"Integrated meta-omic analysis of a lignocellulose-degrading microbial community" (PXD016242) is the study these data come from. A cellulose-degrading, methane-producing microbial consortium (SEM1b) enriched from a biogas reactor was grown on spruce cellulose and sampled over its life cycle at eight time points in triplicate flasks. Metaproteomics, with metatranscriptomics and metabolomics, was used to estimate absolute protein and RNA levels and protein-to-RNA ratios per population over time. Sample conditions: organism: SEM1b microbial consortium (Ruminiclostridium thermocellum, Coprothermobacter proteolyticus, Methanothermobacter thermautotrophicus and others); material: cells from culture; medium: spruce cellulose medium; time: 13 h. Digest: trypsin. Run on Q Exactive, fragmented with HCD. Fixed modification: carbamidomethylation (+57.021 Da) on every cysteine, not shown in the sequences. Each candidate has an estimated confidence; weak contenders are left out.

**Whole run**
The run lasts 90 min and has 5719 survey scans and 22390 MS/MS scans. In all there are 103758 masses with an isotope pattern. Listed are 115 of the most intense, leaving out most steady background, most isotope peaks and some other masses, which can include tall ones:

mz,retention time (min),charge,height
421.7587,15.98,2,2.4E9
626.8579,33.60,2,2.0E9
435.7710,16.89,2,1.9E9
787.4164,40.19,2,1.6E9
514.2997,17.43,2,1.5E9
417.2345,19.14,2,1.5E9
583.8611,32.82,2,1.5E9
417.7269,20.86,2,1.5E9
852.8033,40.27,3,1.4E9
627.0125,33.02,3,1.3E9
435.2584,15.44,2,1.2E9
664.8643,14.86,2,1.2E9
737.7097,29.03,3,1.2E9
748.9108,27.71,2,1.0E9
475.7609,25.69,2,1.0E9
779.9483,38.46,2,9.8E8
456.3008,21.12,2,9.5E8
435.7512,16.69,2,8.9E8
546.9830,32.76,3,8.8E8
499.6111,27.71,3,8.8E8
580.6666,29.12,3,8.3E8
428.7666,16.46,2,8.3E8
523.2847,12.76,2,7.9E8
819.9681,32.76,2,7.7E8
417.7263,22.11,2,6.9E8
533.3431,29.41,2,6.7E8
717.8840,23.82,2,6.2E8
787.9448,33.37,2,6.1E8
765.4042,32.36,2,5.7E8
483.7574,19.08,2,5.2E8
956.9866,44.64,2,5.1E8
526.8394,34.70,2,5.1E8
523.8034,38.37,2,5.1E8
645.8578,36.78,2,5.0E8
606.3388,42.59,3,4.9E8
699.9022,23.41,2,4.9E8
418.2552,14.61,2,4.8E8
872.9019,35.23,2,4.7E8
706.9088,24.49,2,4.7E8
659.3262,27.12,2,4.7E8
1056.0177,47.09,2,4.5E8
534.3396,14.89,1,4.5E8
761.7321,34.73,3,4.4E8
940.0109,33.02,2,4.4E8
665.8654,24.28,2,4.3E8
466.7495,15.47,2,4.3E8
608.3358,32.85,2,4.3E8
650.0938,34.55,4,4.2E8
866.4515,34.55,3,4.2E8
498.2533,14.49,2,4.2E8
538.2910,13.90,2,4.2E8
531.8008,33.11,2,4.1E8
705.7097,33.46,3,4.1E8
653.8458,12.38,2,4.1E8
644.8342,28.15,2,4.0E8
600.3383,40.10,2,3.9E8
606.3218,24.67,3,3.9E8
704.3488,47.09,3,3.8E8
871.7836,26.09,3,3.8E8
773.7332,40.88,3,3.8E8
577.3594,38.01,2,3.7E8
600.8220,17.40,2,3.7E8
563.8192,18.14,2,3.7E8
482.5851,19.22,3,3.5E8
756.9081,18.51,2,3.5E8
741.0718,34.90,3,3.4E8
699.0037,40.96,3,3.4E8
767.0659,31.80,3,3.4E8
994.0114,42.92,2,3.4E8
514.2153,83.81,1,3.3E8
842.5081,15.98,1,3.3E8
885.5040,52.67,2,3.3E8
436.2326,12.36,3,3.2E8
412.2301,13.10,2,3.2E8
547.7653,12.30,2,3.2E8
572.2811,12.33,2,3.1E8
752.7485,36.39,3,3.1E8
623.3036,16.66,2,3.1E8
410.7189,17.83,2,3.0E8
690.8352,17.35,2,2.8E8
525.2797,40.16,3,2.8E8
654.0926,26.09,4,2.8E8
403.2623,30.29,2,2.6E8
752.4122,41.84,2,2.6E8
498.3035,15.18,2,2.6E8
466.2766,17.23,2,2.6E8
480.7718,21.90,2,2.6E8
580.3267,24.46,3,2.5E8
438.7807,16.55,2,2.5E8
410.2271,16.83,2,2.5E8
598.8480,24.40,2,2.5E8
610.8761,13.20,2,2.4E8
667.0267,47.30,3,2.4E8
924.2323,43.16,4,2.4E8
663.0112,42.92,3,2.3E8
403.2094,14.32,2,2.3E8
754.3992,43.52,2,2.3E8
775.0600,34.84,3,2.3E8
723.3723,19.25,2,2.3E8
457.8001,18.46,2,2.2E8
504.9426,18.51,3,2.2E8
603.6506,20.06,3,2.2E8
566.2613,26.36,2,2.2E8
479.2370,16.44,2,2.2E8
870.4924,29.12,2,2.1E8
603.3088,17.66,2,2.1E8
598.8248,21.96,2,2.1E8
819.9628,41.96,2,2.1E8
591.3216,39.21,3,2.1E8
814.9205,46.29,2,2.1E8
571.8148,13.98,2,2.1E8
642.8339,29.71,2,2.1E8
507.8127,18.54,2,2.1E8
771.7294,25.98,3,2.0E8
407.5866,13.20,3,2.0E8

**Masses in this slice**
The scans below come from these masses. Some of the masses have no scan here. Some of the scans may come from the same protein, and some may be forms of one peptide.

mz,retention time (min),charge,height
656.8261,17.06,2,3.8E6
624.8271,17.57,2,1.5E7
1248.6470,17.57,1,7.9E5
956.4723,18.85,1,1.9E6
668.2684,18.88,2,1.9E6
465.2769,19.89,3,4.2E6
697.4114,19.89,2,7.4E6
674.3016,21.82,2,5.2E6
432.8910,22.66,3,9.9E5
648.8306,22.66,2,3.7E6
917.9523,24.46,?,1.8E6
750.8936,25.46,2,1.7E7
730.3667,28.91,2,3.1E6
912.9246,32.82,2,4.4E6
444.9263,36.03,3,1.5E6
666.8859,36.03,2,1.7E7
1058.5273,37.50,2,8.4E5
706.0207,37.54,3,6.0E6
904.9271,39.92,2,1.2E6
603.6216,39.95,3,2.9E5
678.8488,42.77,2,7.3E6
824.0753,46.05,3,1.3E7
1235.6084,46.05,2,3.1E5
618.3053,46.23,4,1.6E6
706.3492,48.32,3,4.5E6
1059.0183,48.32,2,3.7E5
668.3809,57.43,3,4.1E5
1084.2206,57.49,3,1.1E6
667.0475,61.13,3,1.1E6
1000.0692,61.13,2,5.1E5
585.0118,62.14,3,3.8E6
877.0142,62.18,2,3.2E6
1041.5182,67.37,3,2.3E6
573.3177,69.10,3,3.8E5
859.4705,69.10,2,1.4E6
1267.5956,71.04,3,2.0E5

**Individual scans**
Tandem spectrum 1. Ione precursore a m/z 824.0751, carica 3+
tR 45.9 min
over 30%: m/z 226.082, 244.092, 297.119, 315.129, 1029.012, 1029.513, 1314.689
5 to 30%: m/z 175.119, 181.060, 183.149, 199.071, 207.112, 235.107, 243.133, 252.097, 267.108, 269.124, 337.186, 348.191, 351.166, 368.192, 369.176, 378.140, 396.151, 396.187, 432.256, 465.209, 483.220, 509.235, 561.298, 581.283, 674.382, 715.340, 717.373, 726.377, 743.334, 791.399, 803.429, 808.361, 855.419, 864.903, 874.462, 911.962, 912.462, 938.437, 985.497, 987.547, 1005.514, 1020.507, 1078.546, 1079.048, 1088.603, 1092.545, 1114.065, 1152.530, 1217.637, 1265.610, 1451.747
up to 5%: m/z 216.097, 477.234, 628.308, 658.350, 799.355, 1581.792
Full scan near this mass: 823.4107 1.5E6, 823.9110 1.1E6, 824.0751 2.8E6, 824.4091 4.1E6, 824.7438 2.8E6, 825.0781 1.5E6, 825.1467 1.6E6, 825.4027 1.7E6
Explained peaks: y12 = 1314.689, y18^2 iso1 = 1029.513, y18^2 = 1029.012, b3-H2O = 297.119, b3 = 315.129, b2-H2O = 226.082, b2 = 244.092, y19^2 iso1 = 1079.048, y16^2 iso1 = 912.462, y8 = 874.462, y4 = 432.256, y17^2 = 985.497, y13 = 1451.747, y16^2 = 911.962, y6 = 674.382, y13^2 = 726.377, y19^2 = 1078.546, y5 = 561.298, y1 = 175.119, y10 = 1088.603, y18-NH3^2 = 1020.507, y7 = 803.429, int(SF) = 235.107, y15^2 = 855.419, y13-H2O^2 = 717.373, b4-H2O = 396.187, int(EH) = 267.108, y20^2 = 1114.065, y11 = 1217.637, int(EEH) = 396.151, int(HPET) = 465.209, int(SF-CO) = 207.112, int(LEEH) = 509.235, y9 = 987.547, int(EEH-H2O) = 378.140, int(SFL) = 348.191, b5-H2O = 483.220, int(LE) = 243.133, int(SFLE) = 477.234, a2 = 216.097
First choice: ENAVSFLEEHPETLAEIESAVR
Estimated probability: 99%

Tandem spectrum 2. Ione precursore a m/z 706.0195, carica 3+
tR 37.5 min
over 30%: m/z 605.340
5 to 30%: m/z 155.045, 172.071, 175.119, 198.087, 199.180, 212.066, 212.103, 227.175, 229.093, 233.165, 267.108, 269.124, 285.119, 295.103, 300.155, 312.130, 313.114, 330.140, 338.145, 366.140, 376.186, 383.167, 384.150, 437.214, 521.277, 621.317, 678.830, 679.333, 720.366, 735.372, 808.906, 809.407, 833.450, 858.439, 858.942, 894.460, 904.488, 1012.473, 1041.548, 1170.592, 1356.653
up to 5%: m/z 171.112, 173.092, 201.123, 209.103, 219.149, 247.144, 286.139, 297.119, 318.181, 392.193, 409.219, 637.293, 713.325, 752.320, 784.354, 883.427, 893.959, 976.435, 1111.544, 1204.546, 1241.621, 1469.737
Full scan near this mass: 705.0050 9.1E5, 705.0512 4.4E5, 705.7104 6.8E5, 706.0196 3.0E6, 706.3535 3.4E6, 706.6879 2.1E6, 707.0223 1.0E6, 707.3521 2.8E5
Explained peaks: y5 = 605.340, b2 = 172.071, y8 = 904.488, y14^2 iso1 = 809.407, y14^2 = 808.906, y9 = 1041.548, int(AEH) = 338.145, y7 = 833.450, y9^2 = 521.277, y12 = 1356.653, b3 = 229.093, y6 = 720.366, y15^2 iso1 = 858.942, int(HALD) = 437.214, b4-H2O = 312.130, y13^2 = 735.372, y1 = 175.119, y12^2 iso1 = 679.333, b5-NH3 = 384.150, int(FID) = 376.186, b2-NH3 = 155.045, y12^2 = 678.830, b3-NH3 = 212.066, b4 = 330.140, b4-NH3 = 313.114, int(EH) = 267.108, y11^2 = 621.317, y15^2 = 858.439, b5-H2O = 383.167, y16^2 iso1 = 894.460, y10 = 1170.592, int(IDA) = 300.155, int(HA) = 209.103, int(VF) = 247.144, y13 = 1469.737, int(AV) = 171.112, int(AVF) = 318.181, y11 = 1241.621, int(VF-CO) = 219.149, y3 = 409.219, y16^2 = 893.959, int(TA) = 173.092, y3-NH3 = 392.193
First choice: NGGTAVFIDAEHALDPVYAR
Estimated probability: 99%

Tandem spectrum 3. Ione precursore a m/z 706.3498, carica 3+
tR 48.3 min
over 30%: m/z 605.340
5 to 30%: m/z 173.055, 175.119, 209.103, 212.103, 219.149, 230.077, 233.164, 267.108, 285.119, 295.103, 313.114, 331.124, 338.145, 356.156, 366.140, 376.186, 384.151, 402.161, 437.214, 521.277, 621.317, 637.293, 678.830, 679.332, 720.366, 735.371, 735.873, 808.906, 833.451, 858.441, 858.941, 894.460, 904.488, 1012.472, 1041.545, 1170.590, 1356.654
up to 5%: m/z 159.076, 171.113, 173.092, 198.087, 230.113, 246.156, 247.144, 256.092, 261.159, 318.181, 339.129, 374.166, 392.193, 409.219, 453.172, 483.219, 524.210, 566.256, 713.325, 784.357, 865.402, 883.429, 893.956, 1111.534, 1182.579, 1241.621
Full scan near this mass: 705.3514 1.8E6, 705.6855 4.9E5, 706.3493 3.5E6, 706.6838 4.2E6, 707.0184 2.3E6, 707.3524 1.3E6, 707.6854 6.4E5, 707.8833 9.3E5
Relative to scan 2, the neutral mass is about 0.99 Da heavier. The peaks in common include scan 2's y11, y11^2, y12, y12^2, y13^2, y14^2, y15^2 and y16^2. Shifted by that mass: scan 2's b3 to 230.077, b4 to 331.124.
Explained peaks: y5 = 605.340, b5-H2O = 384.151, y8 = 904.488, y14^2 = 808.906, b4-H2O = 313.114, y9 = 1041.545, y7 = 833.451, b2 = 173.055, y9^2 = 521.277, y6 = 720.366, int(AEH) = 338.145, b3 = 230.077, b5 = 402.161, y13^2 iso1 = 735.873, y13^2 = 735.371, y15^2 iso1 = 858.941, int(GTA-H2O) = 212.103, y1 = 175.119, int(FI-CO) = 233.164, y12^2 iso1 = 679.332, int(EH) = 267.108, y12 = 1356.654, y15^2 = 858.441, y12^2 = 678.830, int(HALD) = 437.214, y16^2 iso1 = 894.460, b4 = 331.124, int(FID) = 376.186, y10 = 1170.590, y11^2 = 621.317, int(VF-CO) = 219.149, int(HA) = 209.103, int(VF) = 247.144, y3 = 409.219, y16^2 = 893.956, b6-H2O = 483.219, int(AVF) = 318.181, y3-NH3 = 392.193, int(TA) = 173.092, y11 = 1241.621, int(GT) = 159.076, int(GTA) = 230.113, y2 = 246.156, int(AV) = 171.113, a5 = 374.166, int(FI) = 261.159, int(DAEH) = 453.172
First choice: N[+0.9840]GGTAVFIDAEHALDPVYAR
Estimated probability: 99%

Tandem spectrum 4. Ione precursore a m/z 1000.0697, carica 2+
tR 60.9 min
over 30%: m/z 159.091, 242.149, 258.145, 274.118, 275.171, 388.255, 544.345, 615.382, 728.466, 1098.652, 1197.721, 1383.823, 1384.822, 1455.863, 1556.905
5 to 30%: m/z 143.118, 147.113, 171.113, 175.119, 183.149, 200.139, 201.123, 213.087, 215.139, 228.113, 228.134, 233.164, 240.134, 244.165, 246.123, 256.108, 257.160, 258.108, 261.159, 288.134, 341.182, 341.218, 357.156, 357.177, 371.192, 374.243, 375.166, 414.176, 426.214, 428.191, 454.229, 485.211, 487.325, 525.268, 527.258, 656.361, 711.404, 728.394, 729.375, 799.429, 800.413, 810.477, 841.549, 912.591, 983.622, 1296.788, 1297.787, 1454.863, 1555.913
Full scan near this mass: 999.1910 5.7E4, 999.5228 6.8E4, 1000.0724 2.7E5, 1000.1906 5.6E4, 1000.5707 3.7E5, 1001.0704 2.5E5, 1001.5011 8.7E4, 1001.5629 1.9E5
Explained peaks: immonium W = 159.091, y6 = 615.382, y12 = 1197.721, y5 = 544.345, b3 = 258.145, y3 = 388.255, y11 = 1098.652, y14 iso1 = 1384.822, y15 iso1 = 1455.863, y7 = 728.466, y14 = 1383.823, int(SW) = 274.118, y2 = 275.171, y16 iso1 = 1556.905, int(IQ) = 242.149, int(SW-CO) = 246.123, y8 = 841.549, int(DAA) = 258.108, b2 = 171.113, y15 = 1454.863, y10 = 983.622, int(SWT-H2O) = 357.156, y13 iso1 = 1297.787, y9 = 912.591, a2 = 143.118, int(DAAL) = 371.192, int(AGV) = 228.134, y16 = 1555.913, b3-H2O = 240.134, y2-H2O = 257.160, int(VIQ) = 341.218, y1 = 147.113, y13 = 1296.788, b4-H2O = 426.214, y4 = 487.325, int(SWT) = 375.166, int(VDAA) = 357.177, int(IS) = 201.123, b5-H2O = 527.258, int(SW-H2O) = 256.108, int(WT) = 288.134
First choice: GISWTASVVDAALIAGVIQK
Estimated probability: 99%

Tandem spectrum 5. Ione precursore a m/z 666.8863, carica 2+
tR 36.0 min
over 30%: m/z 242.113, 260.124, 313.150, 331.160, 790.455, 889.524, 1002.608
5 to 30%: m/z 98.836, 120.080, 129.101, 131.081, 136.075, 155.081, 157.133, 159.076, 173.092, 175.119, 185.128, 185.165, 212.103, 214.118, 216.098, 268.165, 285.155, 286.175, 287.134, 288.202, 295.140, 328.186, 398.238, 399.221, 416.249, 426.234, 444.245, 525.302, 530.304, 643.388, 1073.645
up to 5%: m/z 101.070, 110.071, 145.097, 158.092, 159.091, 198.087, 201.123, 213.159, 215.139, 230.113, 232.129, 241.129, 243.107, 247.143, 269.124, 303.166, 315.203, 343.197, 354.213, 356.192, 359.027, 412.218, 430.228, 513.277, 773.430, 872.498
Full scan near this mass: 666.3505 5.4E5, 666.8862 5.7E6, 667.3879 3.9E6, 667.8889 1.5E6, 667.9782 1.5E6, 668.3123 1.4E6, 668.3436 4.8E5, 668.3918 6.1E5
Explained peaks: y7 = 889.524, y6 = 790.455, b4-H2O = 313.150, b3-H2O = 242.113, y8 = 1002.608, b4 = 331.160, b3 = 260.124, y5 = 643.388, b2 = 159.076, y1 = 175.119, y4 = 530.304, immonium F = 120.080, a5 = 416.249, y9 = 1073.645, b5-H2O = 426.234, b5 = 444.245, int(TA) = 173.092, int(GTA-H2O) = 212.103, int(AI) = 185.128, int(AI-CO) = 157.133, y2 = 288.202, int(TAI-H2O) = 268.165, int(TAI) = 286.175, a2 = 131.081, b6-H2O = 525.302, int(IV-CO) = 185.165, int(TA-H2O) = 155.081, int(TA-CO) = 145.097, int(IV) = 213.159, a3 = 232.129, y1-NH3 = 158.092, int(NQ) = 243.107, y6-NH3 = 773.430, y4-NH3 = 513.277, int(LNQ) = 356.192, a4 = 303.166, y7-NH3 = 872.498, int(GTA) = 230.113, int(VF) = 247.143, immonium Q = 101.070, int(GTAI) = 343.197
First choice: TGTAIVFLNQLR
Estimated probability: 99%

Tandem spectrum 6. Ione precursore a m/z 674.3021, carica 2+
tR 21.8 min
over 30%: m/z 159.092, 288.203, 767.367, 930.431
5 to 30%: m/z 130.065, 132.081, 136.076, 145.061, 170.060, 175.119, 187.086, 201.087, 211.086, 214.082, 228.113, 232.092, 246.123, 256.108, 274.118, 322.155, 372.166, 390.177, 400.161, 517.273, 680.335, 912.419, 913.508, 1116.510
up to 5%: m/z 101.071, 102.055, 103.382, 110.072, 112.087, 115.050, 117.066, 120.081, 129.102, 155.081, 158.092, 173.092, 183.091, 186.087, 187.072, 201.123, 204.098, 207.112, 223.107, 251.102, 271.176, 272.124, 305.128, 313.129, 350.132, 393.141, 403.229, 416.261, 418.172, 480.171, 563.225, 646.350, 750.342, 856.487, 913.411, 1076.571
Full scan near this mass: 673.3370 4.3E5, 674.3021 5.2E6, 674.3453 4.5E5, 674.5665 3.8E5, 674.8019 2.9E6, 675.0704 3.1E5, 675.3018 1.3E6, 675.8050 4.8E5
Explained peaks: immonium W = 159.092, y2 = 288.203, y6 = 767.367, y7 = 930.431, y1 = 175.119, immonium Y = 136.076, y5 = 680.335, int(SW-CO) = 246.123, b2 = 145.061, int(SW) = 274.118, b4-H2O = 400.161, b3 = 232.092, y8 = 1116.510, a4 = 390.177, y4 = 517.273, b3-H2O = 214.082, int(SW-H2O) = 256.108, y7-H2O = 912.419, y2-NH3 = 271.176, y1-NH3 = 158.092, int(YS-CO) = 223.107, a2 = 117.066, int(YS) = 251.102, b4 = 418.172, int(SYND) = 480.171, y3 = 403.229, b5-H2O = 563.225, y7-NH3 = 913.411, a3 = 204.098, y6-NH3 = 750.342, int(YND) = 393.141, immonium R-NH3 = 112.087
First choice: SGSWYSYNDIR
Estimated probability: 99%

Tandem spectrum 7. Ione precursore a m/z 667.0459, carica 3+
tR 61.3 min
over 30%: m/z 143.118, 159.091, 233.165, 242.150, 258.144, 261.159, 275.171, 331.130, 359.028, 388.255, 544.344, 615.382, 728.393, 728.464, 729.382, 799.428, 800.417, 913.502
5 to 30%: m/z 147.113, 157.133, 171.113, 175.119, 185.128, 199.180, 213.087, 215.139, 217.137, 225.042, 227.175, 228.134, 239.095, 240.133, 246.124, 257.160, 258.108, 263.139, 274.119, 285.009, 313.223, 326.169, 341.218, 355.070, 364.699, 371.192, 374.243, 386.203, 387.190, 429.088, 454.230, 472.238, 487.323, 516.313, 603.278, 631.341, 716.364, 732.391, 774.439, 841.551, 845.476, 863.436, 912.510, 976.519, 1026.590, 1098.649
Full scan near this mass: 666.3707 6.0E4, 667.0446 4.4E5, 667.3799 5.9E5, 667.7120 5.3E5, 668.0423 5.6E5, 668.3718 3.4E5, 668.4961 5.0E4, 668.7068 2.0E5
Same neutral mass as scan 4, at another charge and at about the same time. The peaks in common include that scan's y2, y3, y4, y5, y6, y7, y8 and y11.
Explained peaks: y6 = 615.382, y5 = 544.344, b3 = 258.144, y7 = 728.464, a2 = 143.118, y2 = 275.171, y3 = 388.255, int(IAG) = 242.150, immonium W = 159.091, y2-H2O = 257.160, y8 = 841.551, b3-H2O = 240.133, y1 = 147.113, int(VIQ) = 341.218, int(AGV) = 228.134, b2 = 171.113, int(DAA) = 258.108, y4 = 487.323, y11 = 1098.649, int(DAAL) = 371.192
First choice: GISWTASVVDAALIAGVIQK
Estimated probability: 99%

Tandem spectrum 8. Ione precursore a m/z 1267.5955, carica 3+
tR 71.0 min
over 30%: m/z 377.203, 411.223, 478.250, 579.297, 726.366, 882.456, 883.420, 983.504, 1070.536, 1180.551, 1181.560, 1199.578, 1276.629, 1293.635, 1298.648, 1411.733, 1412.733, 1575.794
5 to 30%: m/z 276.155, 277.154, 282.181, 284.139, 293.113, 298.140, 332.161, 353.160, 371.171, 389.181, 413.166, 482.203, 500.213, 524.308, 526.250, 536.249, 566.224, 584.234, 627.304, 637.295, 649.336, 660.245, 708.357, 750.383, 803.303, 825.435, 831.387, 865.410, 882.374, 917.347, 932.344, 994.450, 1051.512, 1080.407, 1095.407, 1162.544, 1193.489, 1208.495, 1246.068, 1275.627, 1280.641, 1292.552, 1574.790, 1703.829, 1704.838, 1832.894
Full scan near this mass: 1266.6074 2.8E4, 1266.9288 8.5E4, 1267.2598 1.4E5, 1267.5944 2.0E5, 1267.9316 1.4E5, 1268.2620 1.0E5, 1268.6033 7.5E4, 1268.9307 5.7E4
Explained peaks: nothing assigned
First choice: not identified

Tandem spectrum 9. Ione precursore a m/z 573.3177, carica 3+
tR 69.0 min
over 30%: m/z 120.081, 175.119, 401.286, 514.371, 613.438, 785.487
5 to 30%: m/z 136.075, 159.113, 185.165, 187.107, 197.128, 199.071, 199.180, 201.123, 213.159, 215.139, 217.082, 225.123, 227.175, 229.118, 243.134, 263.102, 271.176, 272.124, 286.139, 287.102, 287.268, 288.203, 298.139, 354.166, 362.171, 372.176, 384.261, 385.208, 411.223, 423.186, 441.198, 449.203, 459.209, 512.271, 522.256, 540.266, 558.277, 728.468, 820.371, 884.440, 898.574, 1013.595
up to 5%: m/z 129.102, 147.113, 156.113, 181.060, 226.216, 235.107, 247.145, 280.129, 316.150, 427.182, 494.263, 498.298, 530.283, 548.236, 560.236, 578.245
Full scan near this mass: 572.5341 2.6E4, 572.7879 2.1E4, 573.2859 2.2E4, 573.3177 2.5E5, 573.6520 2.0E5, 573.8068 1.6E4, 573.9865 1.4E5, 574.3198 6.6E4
Explained peaks: y7 = 785.487, y4 = 514.371, y3 = 401.286, y5 = 613.438, immonium F = 120.081, y1 = 175.119, a2 = 215.139, y6 = 728.468, b2-H2O = 225.123, b5-H2O = 540.266, y2 = 288.203, b4-H2O = 441.198, int(DI-CO) = 201.123, int(FD) = 263.102, b3-H2O = 354.166, b2 = 243.134, int(SV) = 187.107, int(ES-H2O) = 199.071, y8 = 898.574, int(ESV-H2O) = 298.139, b3 = 372.176, int(VL-CO) = 185.165, y2-NH3 = 271.176, int(SV-CO) = 159.113, b5 = 558.277, int(ES) = 217.082, int(LL) = 227.175, y9 = 1013.595, int(VFD) = 362.171, int(LL-CO) = 199.180, int(DIG) = 286.139, b7 = 820.371, int(GDV) = 272.124, int(IGDV) = 385.208, int(DI) = 229.118, int(VL) = 213.159, y3-NH3 = 384.261, b4 = 459.209, int(SVFD) = 449.203, int(FD-CO) = 235.107, int(ESV) = 316.150, a5 = 530.283, y9-H2O^2 = 498.298, int(VF) = 247.145
First choice: ELESVFDIGDVLLLR
Estimated probability: 99%

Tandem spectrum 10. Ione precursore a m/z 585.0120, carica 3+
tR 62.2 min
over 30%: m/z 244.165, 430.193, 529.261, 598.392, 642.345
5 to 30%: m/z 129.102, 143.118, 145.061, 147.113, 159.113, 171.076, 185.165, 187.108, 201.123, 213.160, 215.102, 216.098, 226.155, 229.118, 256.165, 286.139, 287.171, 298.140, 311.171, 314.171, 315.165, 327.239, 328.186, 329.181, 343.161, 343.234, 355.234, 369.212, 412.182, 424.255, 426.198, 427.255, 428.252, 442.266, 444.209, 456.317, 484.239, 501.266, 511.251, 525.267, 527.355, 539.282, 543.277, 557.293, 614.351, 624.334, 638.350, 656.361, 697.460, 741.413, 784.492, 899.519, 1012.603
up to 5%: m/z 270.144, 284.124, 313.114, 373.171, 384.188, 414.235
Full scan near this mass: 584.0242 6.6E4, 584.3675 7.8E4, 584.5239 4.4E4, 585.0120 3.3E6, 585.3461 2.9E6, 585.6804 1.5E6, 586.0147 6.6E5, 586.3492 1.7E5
Explained peaks: y2 = 244.165, y6 = 598.392, b6 = 529.261, b7 = 642.345, b5 = 430.193, b3 = 216.098, y9 = 899.519, b5-H2O = 412.182, int(AAL) = 256.165, int(DVI) = 328.186, y3 = 343.234, b2 = 145.061, b8 = 741.413, int(VI-CO) = 185.165, b6-H2O = 511.251, y5 = 527.355, int(VI) = 213.160, b4 = 315.165, int(ID) = 229.118, int(VD) = 215.102, int(VAAL) = 355.234, y2-H2O = 226.155, y8 = 784.492, int(VDVI) = 427.255, int(SV) = 187.108, y1 = 147.113, y10 = 1012.603, y1-H2O = 129.102, a4 = 287.171, a6 = 501.266, int(SV-CO) = 159.113, b7-H2O = 624.334, y7 = 697.460, y4 = 456.317, int(VDV) = 314.171, a7 = 614.351, int(SVAA) = 329.181, int(GAVD) = 343.161, int(AVD) = 286.139, int(ID-CO) = 201.123, int(DSVA) = 373.171
First choice: SGAVDVIVIDSVAALVPK
Estimated probability: 90%

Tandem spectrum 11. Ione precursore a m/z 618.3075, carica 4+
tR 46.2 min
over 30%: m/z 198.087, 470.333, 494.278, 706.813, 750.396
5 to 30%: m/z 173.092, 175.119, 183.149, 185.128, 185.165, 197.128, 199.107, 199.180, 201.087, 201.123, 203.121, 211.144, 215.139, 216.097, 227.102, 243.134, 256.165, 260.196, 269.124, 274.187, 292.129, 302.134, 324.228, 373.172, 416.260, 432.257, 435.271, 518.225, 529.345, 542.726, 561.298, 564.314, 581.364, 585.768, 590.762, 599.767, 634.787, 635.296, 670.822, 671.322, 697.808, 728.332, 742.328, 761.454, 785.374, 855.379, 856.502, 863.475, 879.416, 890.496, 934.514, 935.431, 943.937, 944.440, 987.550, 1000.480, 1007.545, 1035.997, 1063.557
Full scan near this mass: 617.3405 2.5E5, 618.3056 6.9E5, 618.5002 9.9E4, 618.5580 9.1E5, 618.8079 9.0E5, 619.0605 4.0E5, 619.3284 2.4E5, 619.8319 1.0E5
The same neutral mass as scan 1, at another charge and at about the same time. The peaks in common include that scan's y1, y4, y5 and y9.
Explained peaks: y9^2 = 494.278, y9 = 987.550, y1 = 175.119, y5 = 561.298, b13^2 = 742.328, a2 = 216.097, y4 = 432.257, y2 = 274.187
First choice: ENAVSFLEEHPETLAEIESAVR
Estimated probability: 60%

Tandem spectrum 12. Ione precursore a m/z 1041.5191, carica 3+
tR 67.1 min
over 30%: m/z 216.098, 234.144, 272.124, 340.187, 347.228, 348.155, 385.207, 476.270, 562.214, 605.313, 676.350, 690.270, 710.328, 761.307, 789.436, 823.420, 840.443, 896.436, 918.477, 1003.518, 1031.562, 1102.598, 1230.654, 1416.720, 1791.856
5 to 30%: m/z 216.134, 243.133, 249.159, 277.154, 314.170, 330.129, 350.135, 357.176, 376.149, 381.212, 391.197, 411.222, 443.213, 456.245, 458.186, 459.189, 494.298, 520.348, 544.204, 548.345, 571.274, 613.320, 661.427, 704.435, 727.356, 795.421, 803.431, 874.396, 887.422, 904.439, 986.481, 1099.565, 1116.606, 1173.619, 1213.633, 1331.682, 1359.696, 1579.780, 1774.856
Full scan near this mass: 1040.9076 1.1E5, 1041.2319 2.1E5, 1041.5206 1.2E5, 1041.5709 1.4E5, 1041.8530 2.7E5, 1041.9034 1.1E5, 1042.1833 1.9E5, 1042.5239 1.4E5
Explained peaks: y6 = 676.350, y8 = 918.477, y9 = 1031.562, y7 = 789.436, y10 = 1102.598, y13 = 1416.720, y16^2 = 896.436, b8 = 840.443, y2 = 234.144, y16 = 1791.856, int(PDYGE) = 562.214, y3 = 347.228, int(PDYGEQ) = 690.270, y4 = 476.270, y5 = 605.313, b4 = 385.207, b7-NH3 = 710.328, y11 = 1230.654, int(SQ) = 216.098, int(GVD) = 272.124, b8-NH3 = 823.420, int(PDY) = 376.149, b7 = 727.356, int(LE) = 243.133, int(VDVE) = 443.213, int(LY-CO) = 249.159, b12 = 1331.682, y14 = 1579.780, int(VDV) = 314.170, b9-NH3 = 986.481, b10-NH3 = 1099.565, int(AEE) = 330.129, y12 = 1359.696, y11-NH3 = 1213.633, y16-H2O^2 = 887.422, int(ENL) = 357.176, int(LY) = 277.154, int(NLY) = 391.197, b6 = 613.320, int(DVEN) = 458.186, int(VENL) = 456.245, int(YGE) = 350.135, y2-H2O = 216.134
First choice: LGVDVENLYISQPDYGEQALEIAEELSK
Estimated probability: 99%

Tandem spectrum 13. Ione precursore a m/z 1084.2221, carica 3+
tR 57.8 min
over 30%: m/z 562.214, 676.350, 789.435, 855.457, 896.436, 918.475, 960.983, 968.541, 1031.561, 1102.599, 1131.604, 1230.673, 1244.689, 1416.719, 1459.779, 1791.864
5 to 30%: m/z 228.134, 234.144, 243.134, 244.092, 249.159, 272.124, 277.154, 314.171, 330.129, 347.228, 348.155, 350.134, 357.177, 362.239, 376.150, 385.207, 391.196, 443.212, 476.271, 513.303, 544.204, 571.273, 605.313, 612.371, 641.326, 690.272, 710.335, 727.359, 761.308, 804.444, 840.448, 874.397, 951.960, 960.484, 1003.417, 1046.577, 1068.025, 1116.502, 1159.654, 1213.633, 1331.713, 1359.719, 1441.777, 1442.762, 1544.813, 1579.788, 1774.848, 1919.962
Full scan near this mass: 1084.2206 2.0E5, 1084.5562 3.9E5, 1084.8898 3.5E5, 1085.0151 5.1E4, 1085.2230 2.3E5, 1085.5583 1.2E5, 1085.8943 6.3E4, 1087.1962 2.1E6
Relative to scan 12, the neutral mass is about 128.11 Da heavier. Recurring here: scan 12's y7, y8, y9, y10, y13, y14, y16 and y16^2. Moved by the same mass: that scan's b4 to 513.303 (b5 here), b7 to 855.457 (b8 here), b8 to 968.541 (b9 here), b12 to 1459.779 (b13 here).
Explained peaks: b10 = 1131.604, y16 = 1791.864, b9 = 968.541, y6 = 676.350, y13 = 1416.719, y10 = 1102.599, y9 = 1031.561, y16^2 = 896.436, b13 = 1459.779, b11 = 1244.689, y8 = 918.475, y7 = 789.435, b8 = 855.457, int(PDYGE) = 562.214, y2 = 234.144, int(PDY) = 376.150, int(PDYGEQ) = 690.272, int(LGVD) = 385.207, y4 = 476.271, y5 = 605.313, int(LY-CO) = 249.159, int(LY) = 277.154, b12 = 1331.713, y14 = 1579.788, y3 = 347.228, int(GVD) = 272.124, b6 = 612.371, b13-H2O = 1441.777, y16-NH3 = 1774.848, int(ENL) = 357.177, b5 = 513.303, int(VDV) = 314.171, int(NL) = 228.134, int(VDVE) = 443.212, b13-NH3 = 1442.762, y17-NH3^2 = 951.960, int(NLY) = 391.196, int(EN) = 244.092, y11-NH3 = 1213.633, int(AEE) = 330.129, int(LE) = 243.134, int(YGE) = 350.134
First choice: KLGVDVENLYISQPDYGEQALEIAEELSK
Estimated probability: 99%

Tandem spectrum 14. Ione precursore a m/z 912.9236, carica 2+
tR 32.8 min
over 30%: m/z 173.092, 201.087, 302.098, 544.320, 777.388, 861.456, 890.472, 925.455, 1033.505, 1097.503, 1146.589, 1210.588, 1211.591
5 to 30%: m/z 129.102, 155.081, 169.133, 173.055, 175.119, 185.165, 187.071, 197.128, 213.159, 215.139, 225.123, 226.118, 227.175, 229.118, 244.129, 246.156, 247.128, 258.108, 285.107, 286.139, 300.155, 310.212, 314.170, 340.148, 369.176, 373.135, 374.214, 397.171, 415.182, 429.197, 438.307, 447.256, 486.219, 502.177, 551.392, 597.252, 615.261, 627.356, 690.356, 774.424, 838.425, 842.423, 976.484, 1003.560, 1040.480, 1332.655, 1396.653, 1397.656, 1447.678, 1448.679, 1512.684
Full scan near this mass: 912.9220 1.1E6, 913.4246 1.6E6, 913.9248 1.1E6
Explained peaks: y10-CH4SO = 1033.505, b2 = 201.087, y10 = 1097.503, y11-CH4SO = 1146.589, a2 = 173.092, int(DGE) = 302.098, y8-CH4SO = 861.456, y11 iso1 = 1211.591, y5 = 544.320, y11 = 1210.588, y8 = 925.455, y3 = 374.214, int(ELDG) = 415.182, y1 = 175.119, y2 = 246.156, y9-CH4SO = 976.484, b6 = 615.261, y13-CH4SO = 1332.655, y14-CH4SO iso1 = 1448.679, b3 = 314.170, int(LDG) = 286.139, y14-CH4SO = 1447.678, y9 = 1040.480, y13 iso1 = 1397.656, y13 = 1396.653, b4 = 429.197, y7-CH4SO = 774.424, y6-CH4SO = 627.356, b6-H2O = 597.252, b5 = 486.219, int(GEI) = 300.155, y7 = 838.425
First choice: AELDGEIGDSFM[+15.9949]GLQAR
Estimated probability: 99%

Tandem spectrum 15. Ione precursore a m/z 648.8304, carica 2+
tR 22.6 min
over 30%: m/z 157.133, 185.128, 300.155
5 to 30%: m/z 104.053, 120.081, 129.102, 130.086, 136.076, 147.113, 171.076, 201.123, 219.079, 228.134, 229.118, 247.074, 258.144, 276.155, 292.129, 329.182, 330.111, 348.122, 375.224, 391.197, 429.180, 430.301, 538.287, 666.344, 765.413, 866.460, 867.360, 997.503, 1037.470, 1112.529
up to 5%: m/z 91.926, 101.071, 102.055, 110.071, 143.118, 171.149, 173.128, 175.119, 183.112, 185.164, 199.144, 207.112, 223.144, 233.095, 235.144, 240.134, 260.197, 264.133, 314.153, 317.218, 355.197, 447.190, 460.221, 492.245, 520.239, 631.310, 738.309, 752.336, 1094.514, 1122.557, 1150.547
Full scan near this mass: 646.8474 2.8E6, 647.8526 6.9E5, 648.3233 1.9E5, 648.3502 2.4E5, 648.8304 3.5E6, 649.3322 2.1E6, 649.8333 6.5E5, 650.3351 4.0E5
Explained peaks: a2 = 157.133, b2 = 185.128, b3 = 300.155, y1 = 147.113, y9 = 1112.529, y7 = 866.460, y1-H2O = 129.102, y1-NH3 = 130.086, y4 = 538.287, y6 = 765.413, y5 = 666.344, y2 = 276.155, int(DM-CO) = 219.079, int(LD) = 229.118, y8 = 997.503, immonium Y = 136.076, y3 = 375.224, y2-H2O = 258.144, int(DMT-H2O) = 330.111, int(VQY) = 391.197, int(TV) = 201.123, int(VQ) = 228.134, int(DMT) = 348.122, int(TVQ) = 329.182, immonium M = 104.053, int(QY) = 292.129, int(DM) = 247.074, int(TV-CO) = 173.128, int(TVQY) = 492.245, immonium Q = 101.071, int(MT) = 233.095, b6 = 631.310, y9-H2O = 1094.514, immonium E = 102.055, int(QY-CO) = 264.133, int(TV-H2O) = 183.112, b10 = 1150.547, int(DMTV) = 447.190, int(MTVQ) = 460.221, int(QYVE) = 520.239
First choice: ALDMTVQYVEK
Estimated probability: 99%

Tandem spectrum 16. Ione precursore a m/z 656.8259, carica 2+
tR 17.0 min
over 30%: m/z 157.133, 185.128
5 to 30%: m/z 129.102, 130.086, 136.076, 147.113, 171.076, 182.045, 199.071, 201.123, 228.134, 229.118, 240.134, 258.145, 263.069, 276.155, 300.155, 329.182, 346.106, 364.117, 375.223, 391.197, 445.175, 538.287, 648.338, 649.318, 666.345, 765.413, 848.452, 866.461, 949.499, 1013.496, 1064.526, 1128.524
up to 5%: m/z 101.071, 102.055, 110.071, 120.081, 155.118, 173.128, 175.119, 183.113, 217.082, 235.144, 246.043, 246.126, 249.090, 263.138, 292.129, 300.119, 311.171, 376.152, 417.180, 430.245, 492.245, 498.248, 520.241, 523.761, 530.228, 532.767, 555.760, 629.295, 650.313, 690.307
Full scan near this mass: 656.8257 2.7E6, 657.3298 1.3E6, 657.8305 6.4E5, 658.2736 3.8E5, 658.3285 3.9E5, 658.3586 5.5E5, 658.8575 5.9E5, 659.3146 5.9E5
Against scan 15, this peptide measures about 15.99 Da heavier. Shared peaks include scan 15's b3, y1, y2, y3, y4, y5, y6 and y7. Shifted by that mass: that scan's y8 to 1013.496, y9 to 1128.524.
Explained peaks: a2 = 157.133, b2 = 185.128, y1 = 147.113, y7 = 866.461, y1-H2O = 129.102, y2-H2O = 258.145, y2 = 276.155, y5 = 666.345, int(DM[+15.9949]) = 263.069, b3 = 300.155, y4 = 538.287, y6 = 765.413, y9-CH4SO = 1064.526, immonium Y = 136.076, y3 = 375.223, y1-NH3 = 130.086, y9 = 1128.524, y5-NH3 = 649.318, int(LD) = 229.118, int(DM[+15.9949]T-H2O) = 346.106, int(VQY) = 391.197, int(DM[+15.9949]T) = 364.117, int(TV) = 201.123, y8-CH4SO = 949.499, y8 = 1013.496, int(TVQ) = 329.182, y7-H2O = 848.452, int(VQ) = 228.134, y5-H2O = 648.338, int(TV-H2O) = 183.113, int(QY) = 292.129, int(QYVE) = 520.241, y8-H2O^2 = 498.248, int(TVQY) = 492.245, int(M[+15.9949]T) = 249.090, immonium Q = 101.071, int(YV-CO) = 235.144, immonium E = 102.055, y9-H2O^2 = 555.760, b5-H2O = 530.228, int(TV-CO) = 173.128, int(YV) = 263.138, int(LDM[+15.9949]) = 376.152, b6-H2O = 629.295, int(TVQ-H2O) = 311.171
First choice: ALDM[+15.9949]TVQYVEK
Estimated probability: 99%

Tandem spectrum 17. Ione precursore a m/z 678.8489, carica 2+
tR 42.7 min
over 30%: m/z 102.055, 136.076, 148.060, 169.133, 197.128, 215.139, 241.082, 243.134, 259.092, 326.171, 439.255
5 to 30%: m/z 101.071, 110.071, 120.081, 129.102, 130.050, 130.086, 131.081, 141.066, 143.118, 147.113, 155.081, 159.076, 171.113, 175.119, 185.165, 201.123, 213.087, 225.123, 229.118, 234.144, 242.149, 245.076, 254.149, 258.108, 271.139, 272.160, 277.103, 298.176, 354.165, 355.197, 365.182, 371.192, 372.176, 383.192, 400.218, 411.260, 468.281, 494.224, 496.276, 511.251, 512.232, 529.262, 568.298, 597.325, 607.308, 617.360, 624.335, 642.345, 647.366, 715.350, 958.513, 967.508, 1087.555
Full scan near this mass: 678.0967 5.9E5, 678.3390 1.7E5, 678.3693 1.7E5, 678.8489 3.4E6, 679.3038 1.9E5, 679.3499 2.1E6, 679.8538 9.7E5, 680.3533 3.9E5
Explained peaks: y2-H2O = 259.092, int(PVE) = 326.171, y1 = 148.060, immonium E = 102.055, int(ELPV) = 439.255, y1-H2O = 130.050, b3-H2O = 254.149, y6 = 715.350, y2 = 277.103, int(LQE) = 371.192, int(PVEIE) = 568.298, b4-NH3 = 383.192, immonium Q = 101.071, b6 = 642.345, b6-H2O = 624.335, b9 = 967.508, b5 = 529.262, b5-H2O = 511.251, b2 = 159.076, b3 = 272.160, y3-H2O = 372.176, b2-H2O = 141.066, b4 = 400.218, a2 = 131.081, b5-NH3 = 512.232
First choice: GTLQELPVEIEE
Estimated probability: 99%

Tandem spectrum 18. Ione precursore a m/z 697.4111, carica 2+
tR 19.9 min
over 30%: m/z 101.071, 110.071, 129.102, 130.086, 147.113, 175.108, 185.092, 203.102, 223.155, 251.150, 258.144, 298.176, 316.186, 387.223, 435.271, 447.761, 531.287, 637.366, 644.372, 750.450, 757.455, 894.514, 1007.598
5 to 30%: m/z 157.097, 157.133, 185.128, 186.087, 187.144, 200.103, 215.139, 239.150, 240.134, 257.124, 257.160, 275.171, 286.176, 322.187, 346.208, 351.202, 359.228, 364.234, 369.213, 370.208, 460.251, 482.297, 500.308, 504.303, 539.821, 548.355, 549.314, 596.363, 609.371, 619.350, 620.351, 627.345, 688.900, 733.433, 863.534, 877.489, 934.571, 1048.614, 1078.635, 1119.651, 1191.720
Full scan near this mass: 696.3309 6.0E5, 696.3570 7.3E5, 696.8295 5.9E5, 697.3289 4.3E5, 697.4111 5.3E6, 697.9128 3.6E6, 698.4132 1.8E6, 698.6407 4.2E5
Explained peaks: b3-H2O = 298.176, y8 = 894.514, y1-H2O = 129.102, y1-NH3 = 130.086, y6 = 644.372, b2 = 203.102, immonium H = 110.071, y7 = 757.455, y1 = 147.113, b4 = 387.223, b3 = 316.186, b6 = 637.366, b2-H2O = 185.092, y2-NH3 = 258.144, y5 = 531.287, b7 = 750.450, int(LH) = 251.150, y8^2 = 447.761, a2 = 175.108, immonium Q = 101.071, int(LALH) = 435.271, y9 = 1007.598, int(LH-CO) = 223.155, y2-H2O = 257.160, y2 = 275.171, int(LHI) = 364.234, y3 = 346.208, a6 = 609.371, b4-H2O = 369.213, y4 = 460.251, y10 = 1078.635, b11 = 1119.651, b8 = 863.534, int(ALH) = 322.187, b9 = 934.571, y11^2 = 596.363, b10 = 1048.614, int(LA) = 185.128, int(AN) = 186.087, int(TLA) = 286.176, y9^2 = 504.303, y8-NH3 = 877.489, b5-H2O = 482.297, int(TL) = 215.139, y10^2 = 539.821, y11 = 1191.720, b5 = 500.308, int(AQ) = 200.103, precursor-NH3^2 = 688.900, int(ANA) = 257.124, b6-H2O = 619.350, int(LA-CO) = 157.133, a4 = 359.228, int(IANA) = 370.208, int(TL-CO) = 187.144, y6-NH3 = 627.345
First choice: TTLALHIIANAQK
Estimated probability: 99%

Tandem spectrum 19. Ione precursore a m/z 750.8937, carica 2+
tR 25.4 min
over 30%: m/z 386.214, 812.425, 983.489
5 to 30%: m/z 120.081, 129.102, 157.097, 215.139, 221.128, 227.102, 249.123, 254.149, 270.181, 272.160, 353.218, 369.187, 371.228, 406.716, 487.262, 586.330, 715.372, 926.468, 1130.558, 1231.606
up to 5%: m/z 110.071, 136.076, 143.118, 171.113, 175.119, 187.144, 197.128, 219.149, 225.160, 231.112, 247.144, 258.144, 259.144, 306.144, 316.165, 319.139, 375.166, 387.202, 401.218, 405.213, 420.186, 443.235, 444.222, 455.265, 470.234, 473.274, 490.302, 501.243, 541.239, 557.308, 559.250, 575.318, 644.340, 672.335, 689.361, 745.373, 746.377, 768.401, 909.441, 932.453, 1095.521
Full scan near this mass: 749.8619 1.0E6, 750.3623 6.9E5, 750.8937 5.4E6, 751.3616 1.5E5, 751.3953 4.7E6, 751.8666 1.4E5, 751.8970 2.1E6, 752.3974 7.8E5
Explained peaks: y8 = 812.425, y10 = 983.489, y4 = 386.214, y11 = 1130.558, y5 = 487.262, y12 = 1231.606, int(TF-CO) = 221.128, y6 = 586.330, y9 = 926.468, immonium F = 120.081, int(TF) = 249.123, int(GIT) = 272.160, b4-H2O = 353.218, int(GIT-H2O) = 254.149, y4-NH3 = 369.187, int(IT) = 215.139, y8^2 = 406.716, y7 = 715.372, b3 = 270.181, b4 = 371.228, int(PE) = 227.102, b2 = 157.097, a2 = 129.102, y1 = 175.119, int(TFGN) = 420.186, int(GI-CO) = 143.118, int(FGN) = 319.139, b7-NH3 = 672.335, int(TFG) = 306.144, int(GI) = 171.113, int(IT-H2O) = 197.128, b6 = 575.318, b8-H2O = 768.401, int(TF-H2O) = 231.112, b6-H2O = 557.308, y9-NH3 = 909.441, y5-NH3 = 470.234, b7 = 689.361, int(IT-CO) = 187.144
First choice: VGITFGNPEVTPGGR
Estimated probability: 99%

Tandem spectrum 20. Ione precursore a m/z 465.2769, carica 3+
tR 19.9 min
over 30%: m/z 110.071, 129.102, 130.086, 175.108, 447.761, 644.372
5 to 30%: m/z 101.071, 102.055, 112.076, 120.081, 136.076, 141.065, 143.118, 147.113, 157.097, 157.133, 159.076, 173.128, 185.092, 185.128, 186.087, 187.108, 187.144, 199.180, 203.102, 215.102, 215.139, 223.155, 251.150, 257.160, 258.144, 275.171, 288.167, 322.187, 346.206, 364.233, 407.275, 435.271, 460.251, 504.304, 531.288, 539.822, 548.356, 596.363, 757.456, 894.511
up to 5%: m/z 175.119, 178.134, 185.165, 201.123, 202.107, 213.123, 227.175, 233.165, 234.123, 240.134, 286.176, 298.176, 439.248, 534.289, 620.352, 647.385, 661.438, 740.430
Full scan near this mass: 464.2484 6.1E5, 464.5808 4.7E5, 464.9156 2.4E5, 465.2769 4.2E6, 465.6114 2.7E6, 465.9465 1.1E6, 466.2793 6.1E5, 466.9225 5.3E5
The same neutral mass as scan 18, in a different charge state and at about the same time. Shared peaks include that scan's y5, y6, y7, y8, y8^2, y9^2, y10^2 and y11^2.
Explained peaks: y1-NH3 = 130.086, a2 = 175.108, immonium H = 110.071, y1-H2O = 129.102, y8^2 = 447.761, y6 = 644.372, b2 = 203.102, y1 = 147.113, y7 = 757.456, int(LH) = 251.150, int(LA) = 185.128, int(LALH) = 435.271, int(TL-CO) = 187.144, int(LH-CO) = 223.155, y2-NH3 = 258.144, y5 = 531.288, b2-H2O = 185.092, int(ALH) = 322.187, immonium Q = 101.071, int(LA-CO) = 157.133, y8 = 894.511, y10^2 = 539.822, y11^2 = 596.363, int(TL) = 215.139, int(II-CO) = 199.180, y2 = 275.171, int(AN) = 186.087, y4 = 460.251, y9^2 = 504.304, y3 = 346.206, y2-H2O = 257.160, int(LHI) = 364.233, y8-NH3^2 = 439.248, b3-H2O = 298.176, int(II) = 227.175, int(TLA) = 286.176, y7-NH3 = 740.430
First choice: TTLALHIIANAQK
Estimated probability: 99%

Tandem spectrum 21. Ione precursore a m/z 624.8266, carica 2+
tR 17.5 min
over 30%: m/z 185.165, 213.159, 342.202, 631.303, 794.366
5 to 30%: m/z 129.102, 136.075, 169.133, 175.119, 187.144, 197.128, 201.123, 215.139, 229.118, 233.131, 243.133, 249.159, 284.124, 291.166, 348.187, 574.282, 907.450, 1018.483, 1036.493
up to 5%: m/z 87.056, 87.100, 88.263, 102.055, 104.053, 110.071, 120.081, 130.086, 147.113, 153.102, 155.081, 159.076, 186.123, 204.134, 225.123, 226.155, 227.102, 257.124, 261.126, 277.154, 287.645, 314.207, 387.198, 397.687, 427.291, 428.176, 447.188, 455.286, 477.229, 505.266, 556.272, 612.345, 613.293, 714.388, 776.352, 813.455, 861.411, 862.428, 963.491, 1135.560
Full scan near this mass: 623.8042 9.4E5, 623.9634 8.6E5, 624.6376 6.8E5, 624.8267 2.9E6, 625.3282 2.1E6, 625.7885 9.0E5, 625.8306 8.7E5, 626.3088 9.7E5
Explained peaks: a2 = 185.165, b2 = 213.159, y7 = 631.303, y8 = 794.366, b3 = 342.202, y10 = 1036.493, immonium Y = 136.075, y6 = 574.282, int(EI-CO) = 215.139, y4 = 348.187, int(VE) = 229.118, y9 = 907.450, y1-H2O = 129.102, int(GPE) = 284.124, y10-H2O = 1018.483, int(VE-CO) = 201.123, int(EI) = 243.133, int(IY-CO) = 249.159, y3 = 291.166, int(PE) = 227.102, y7-H2O = 613.293, y1 = 147.113, y2 = 204.134, immonium E = 102.055, y11 = 1135.560, int(IY) = 277.154, y6-H2O = 556.272, a3 = 314.207, int(GP) = 155.081, y8-H2O = 776.352, a4 = 427.291, y8^2 = 397.687, int(PEGSG) = 428.176, int(EI-H2O) = 225.123, y1-NH3 = 130.086, b4 = 455.286, y6^2 = 287.645, int(YGPE) = 447.188, y2-H2O = 186.123, int(VEIY) = 505.266, y5 = 477.229
First choice: IVEIYGPEGSGK
Estimated probability: 99%

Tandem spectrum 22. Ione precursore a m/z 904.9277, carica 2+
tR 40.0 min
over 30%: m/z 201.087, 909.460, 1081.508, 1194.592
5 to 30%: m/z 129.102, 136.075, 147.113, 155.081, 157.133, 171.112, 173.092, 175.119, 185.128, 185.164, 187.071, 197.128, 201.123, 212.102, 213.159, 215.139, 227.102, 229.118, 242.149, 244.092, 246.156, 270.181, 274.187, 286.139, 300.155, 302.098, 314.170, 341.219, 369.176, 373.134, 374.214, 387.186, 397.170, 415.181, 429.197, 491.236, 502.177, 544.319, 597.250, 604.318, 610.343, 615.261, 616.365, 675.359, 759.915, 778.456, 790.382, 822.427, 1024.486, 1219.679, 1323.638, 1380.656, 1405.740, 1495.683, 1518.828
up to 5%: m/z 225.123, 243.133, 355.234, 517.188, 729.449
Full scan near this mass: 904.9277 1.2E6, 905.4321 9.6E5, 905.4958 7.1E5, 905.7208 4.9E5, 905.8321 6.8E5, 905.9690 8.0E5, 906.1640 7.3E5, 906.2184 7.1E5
Relative to scan 14, the neutral mass is about 15.99 Da lighter. The peaks in common include that scan's b2, b3, b4, b6, y1, y2, y3 and y5. Moved by the same mass: that scan's y7 to 822.427, y8 to 909.460, y9 to 1024.486, y10 to 1081.508, y11 to 1194.592.
Explained peaks: y10 = 1081.508, y11 = 1194.592, b2 = 201.087, y8 = 909.460, y13 = 1380.656, y5 = 544.319, y1 = 175.119, a2 = 173.092, int(DGE) = 302.098, y14 = 1495.683, y6 = 675.359, y9 = 1024.486, y3 = 374.214, int(ELDG) = 415.181, b6 = 615.261, int(LDG) = 286.139, b3 = 314.170, y7 = 822.427, int(GE) = 187.071, y2 = 246.156, int(LD) = 229.118, y12 = 1323.638, int(IG) = 171.112, int(GEI) = 300.155, int(LD-CO) = 201.123, b4 = 429.197, int(EL-CO) = 215.139, b6-H2O = 597.250, int(LQ) = 242.149, int(EL) = 243.133, int(EL-H2O) = 225.123
First choice: AELDGEIGDSFMGLQAR
Estimated probability: 99%

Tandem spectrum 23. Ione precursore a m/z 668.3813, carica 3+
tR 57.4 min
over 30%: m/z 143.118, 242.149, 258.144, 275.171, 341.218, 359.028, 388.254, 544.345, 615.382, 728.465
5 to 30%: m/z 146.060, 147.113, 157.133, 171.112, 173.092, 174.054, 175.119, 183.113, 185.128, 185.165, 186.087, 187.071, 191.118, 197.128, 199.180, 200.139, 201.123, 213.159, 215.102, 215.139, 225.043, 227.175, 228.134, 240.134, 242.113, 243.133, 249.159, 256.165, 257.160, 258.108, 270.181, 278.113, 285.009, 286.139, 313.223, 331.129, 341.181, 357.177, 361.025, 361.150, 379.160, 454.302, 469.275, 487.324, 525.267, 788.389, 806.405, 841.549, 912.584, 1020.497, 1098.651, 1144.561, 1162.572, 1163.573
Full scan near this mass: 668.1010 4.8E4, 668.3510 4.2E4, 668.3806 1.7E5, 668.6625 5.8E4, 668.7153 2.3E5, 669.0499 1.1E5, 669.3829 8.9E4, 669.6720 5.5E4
Against scan 4, the neutral mass is about 4.00 Da heavier. Shared peaks include that scan's y3, y4, y5, y6, y7, y8, y9 and y11.
Explained peaks: y6 = 615.382, y5 = 544.345, y7 = 728.465, b3 = 258.144, a2 = 143.118, y2 = 275.171, y3 = 388.254, int(VIQ) = 341.218, int(IQ) = 242.149, int(AGV) = 228.134, y2-H2O = 257.160, y8 = 841.549, b2 = 171.112, int(LI-CO) = 199.180, y1 = 147.113, int(SW[+3.9949]) = 278.113, b3-H2O = 240.134, b8-H2O = 788.389, int(IS) = 201.123, int(AL-CO) = 157.133, int(VI-CO) = 185.165, y9 = 912.584, int(AL) = 185.128, y4 = 487.324, int(VD) = 215.102, int(VDA) = 286.139, b12 iso1 = 1163.573, b12-H2O = 1144.561, y11 = 1098.651, int(LI) = 227.175, int(SW[+3.9949]T) = 379.160, b12 = 1162.572, int(DA) = 187.071, int(GVI) = 270.181, b10 = 1020.497, b8 = 806.405, int(VI) = 213.159, int(IS-H2O) = 183.113, int(TA) = 173.092, int(DAA) = 258.108, int(AAL) = 256.165, int(VDAA) = 357.177, int(SW[+3.9949]T-H2O) = 361.150
First choice: GISW[+3.9949]TASVVDAALIAGVIQK
Estimated probability: 80%

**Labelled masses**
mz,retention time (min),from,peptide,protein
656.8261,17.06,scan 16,ALDM[+15.9949]TVQYVEK,recA
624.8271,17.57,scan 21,IVEIYGPEGSGK,recA
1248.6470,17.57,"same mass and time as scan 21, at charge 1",IVEIYGPEGSGK,recA
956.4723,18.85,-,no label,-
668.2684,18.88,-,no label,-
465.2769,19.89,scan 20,TTLALHIIANAQK,recA
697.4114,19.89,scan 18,TTLALHIIANAQK,recA
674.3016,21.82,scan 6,SGSWYSYNDIR,recA
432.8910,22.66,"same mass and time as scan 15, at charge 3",ALDMTVQYVEK,recA
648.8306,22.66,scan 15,ALDMTVQYVEK,recA
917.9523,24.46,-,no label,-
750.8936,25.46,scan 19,VGITFGNPEVTPGGR,recA
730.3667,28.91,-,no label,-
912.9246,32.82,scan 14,AELDGEIGDSFM[+15.9949]GLQAR,recA
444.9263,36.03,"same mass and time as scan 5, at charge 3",TGTAIVFLNQLR,recA
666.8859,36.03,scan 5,TGTAIVFLNQLR,recA
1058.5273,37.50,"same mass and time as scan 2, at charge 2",NGGTAVFIDAEHALDPVYAR,recA
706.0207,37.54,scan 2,NGGTAVFIDAEHALDPVYAR,recA
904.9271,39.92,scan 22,AELDGEIGDSFMGLQAR,recA
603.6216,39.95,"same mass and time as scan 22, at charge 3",AELDGEIGDSFMGLQAR,recA
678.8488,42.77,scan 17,GTLQELPVEIEE,recA
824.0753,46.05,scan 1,ENAVSFLEEHPETLAEIESAVR,recA
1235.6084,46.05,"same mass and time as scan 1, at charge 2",ENAVSFLEEHPETLAEIESAVR,recA
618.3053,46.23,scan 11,ENAVSFLEEHPETLAEIESAVR (uncertain),"recA, if the peptide is right"
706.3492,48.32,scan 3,N[+0.9840]GGTAVFIDAEHALDPVYAR,recA
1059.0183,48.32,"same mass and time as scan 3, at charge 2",N[+0.9840]GGTAVFIDAEHALDPVYAR,recA
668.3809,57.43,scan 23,GISW[+3.9949]TASVVDAALIAGVIQK (uncertain),"recA, if the peptide is right"
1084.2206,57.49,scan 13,KLGVDVENLYISQPDYGEQALEIAEELSK,recA
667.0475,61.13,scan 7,GISWTASVVDAALIAGVIQK,recA
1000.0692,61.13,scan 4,GISWTASVVDAALIAGVIQK,recA
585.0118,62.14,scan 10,SGAVDVIVIDSVAALVPK,recA
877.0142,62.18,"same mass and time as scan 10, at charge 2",SGAVDVIVIDSVAALVPK,recA
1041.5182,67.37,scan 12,LGVDVENLYISQPDYGEQALEIAEELSK,recA
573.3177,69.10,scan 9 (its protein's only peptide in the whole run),ELESVFDIGDVLLLR,rrp4 (rests on one peptide)
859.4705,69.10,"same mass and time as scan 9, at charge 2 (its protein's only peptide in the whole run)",ELESVFDIGDVLLLR,rrp4 (rests on one peptide)
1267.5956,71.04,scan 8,no label,-

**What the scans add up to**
- Scans 1, 2, 3, 4, 5, 6, 7, 10, 12, 13, 14, 15, 16, 17, 18, 19, 20, 21 and 22: 14 peptides of Protein RecA (recA, B5Y8R3, Coprothermobacter proteolyticus). These scans cover residues 15-25, 68-176, 192-203, 206-220, 275-305 and 311-344 of its 344 residues. Scans 11 and 23 may belong here too.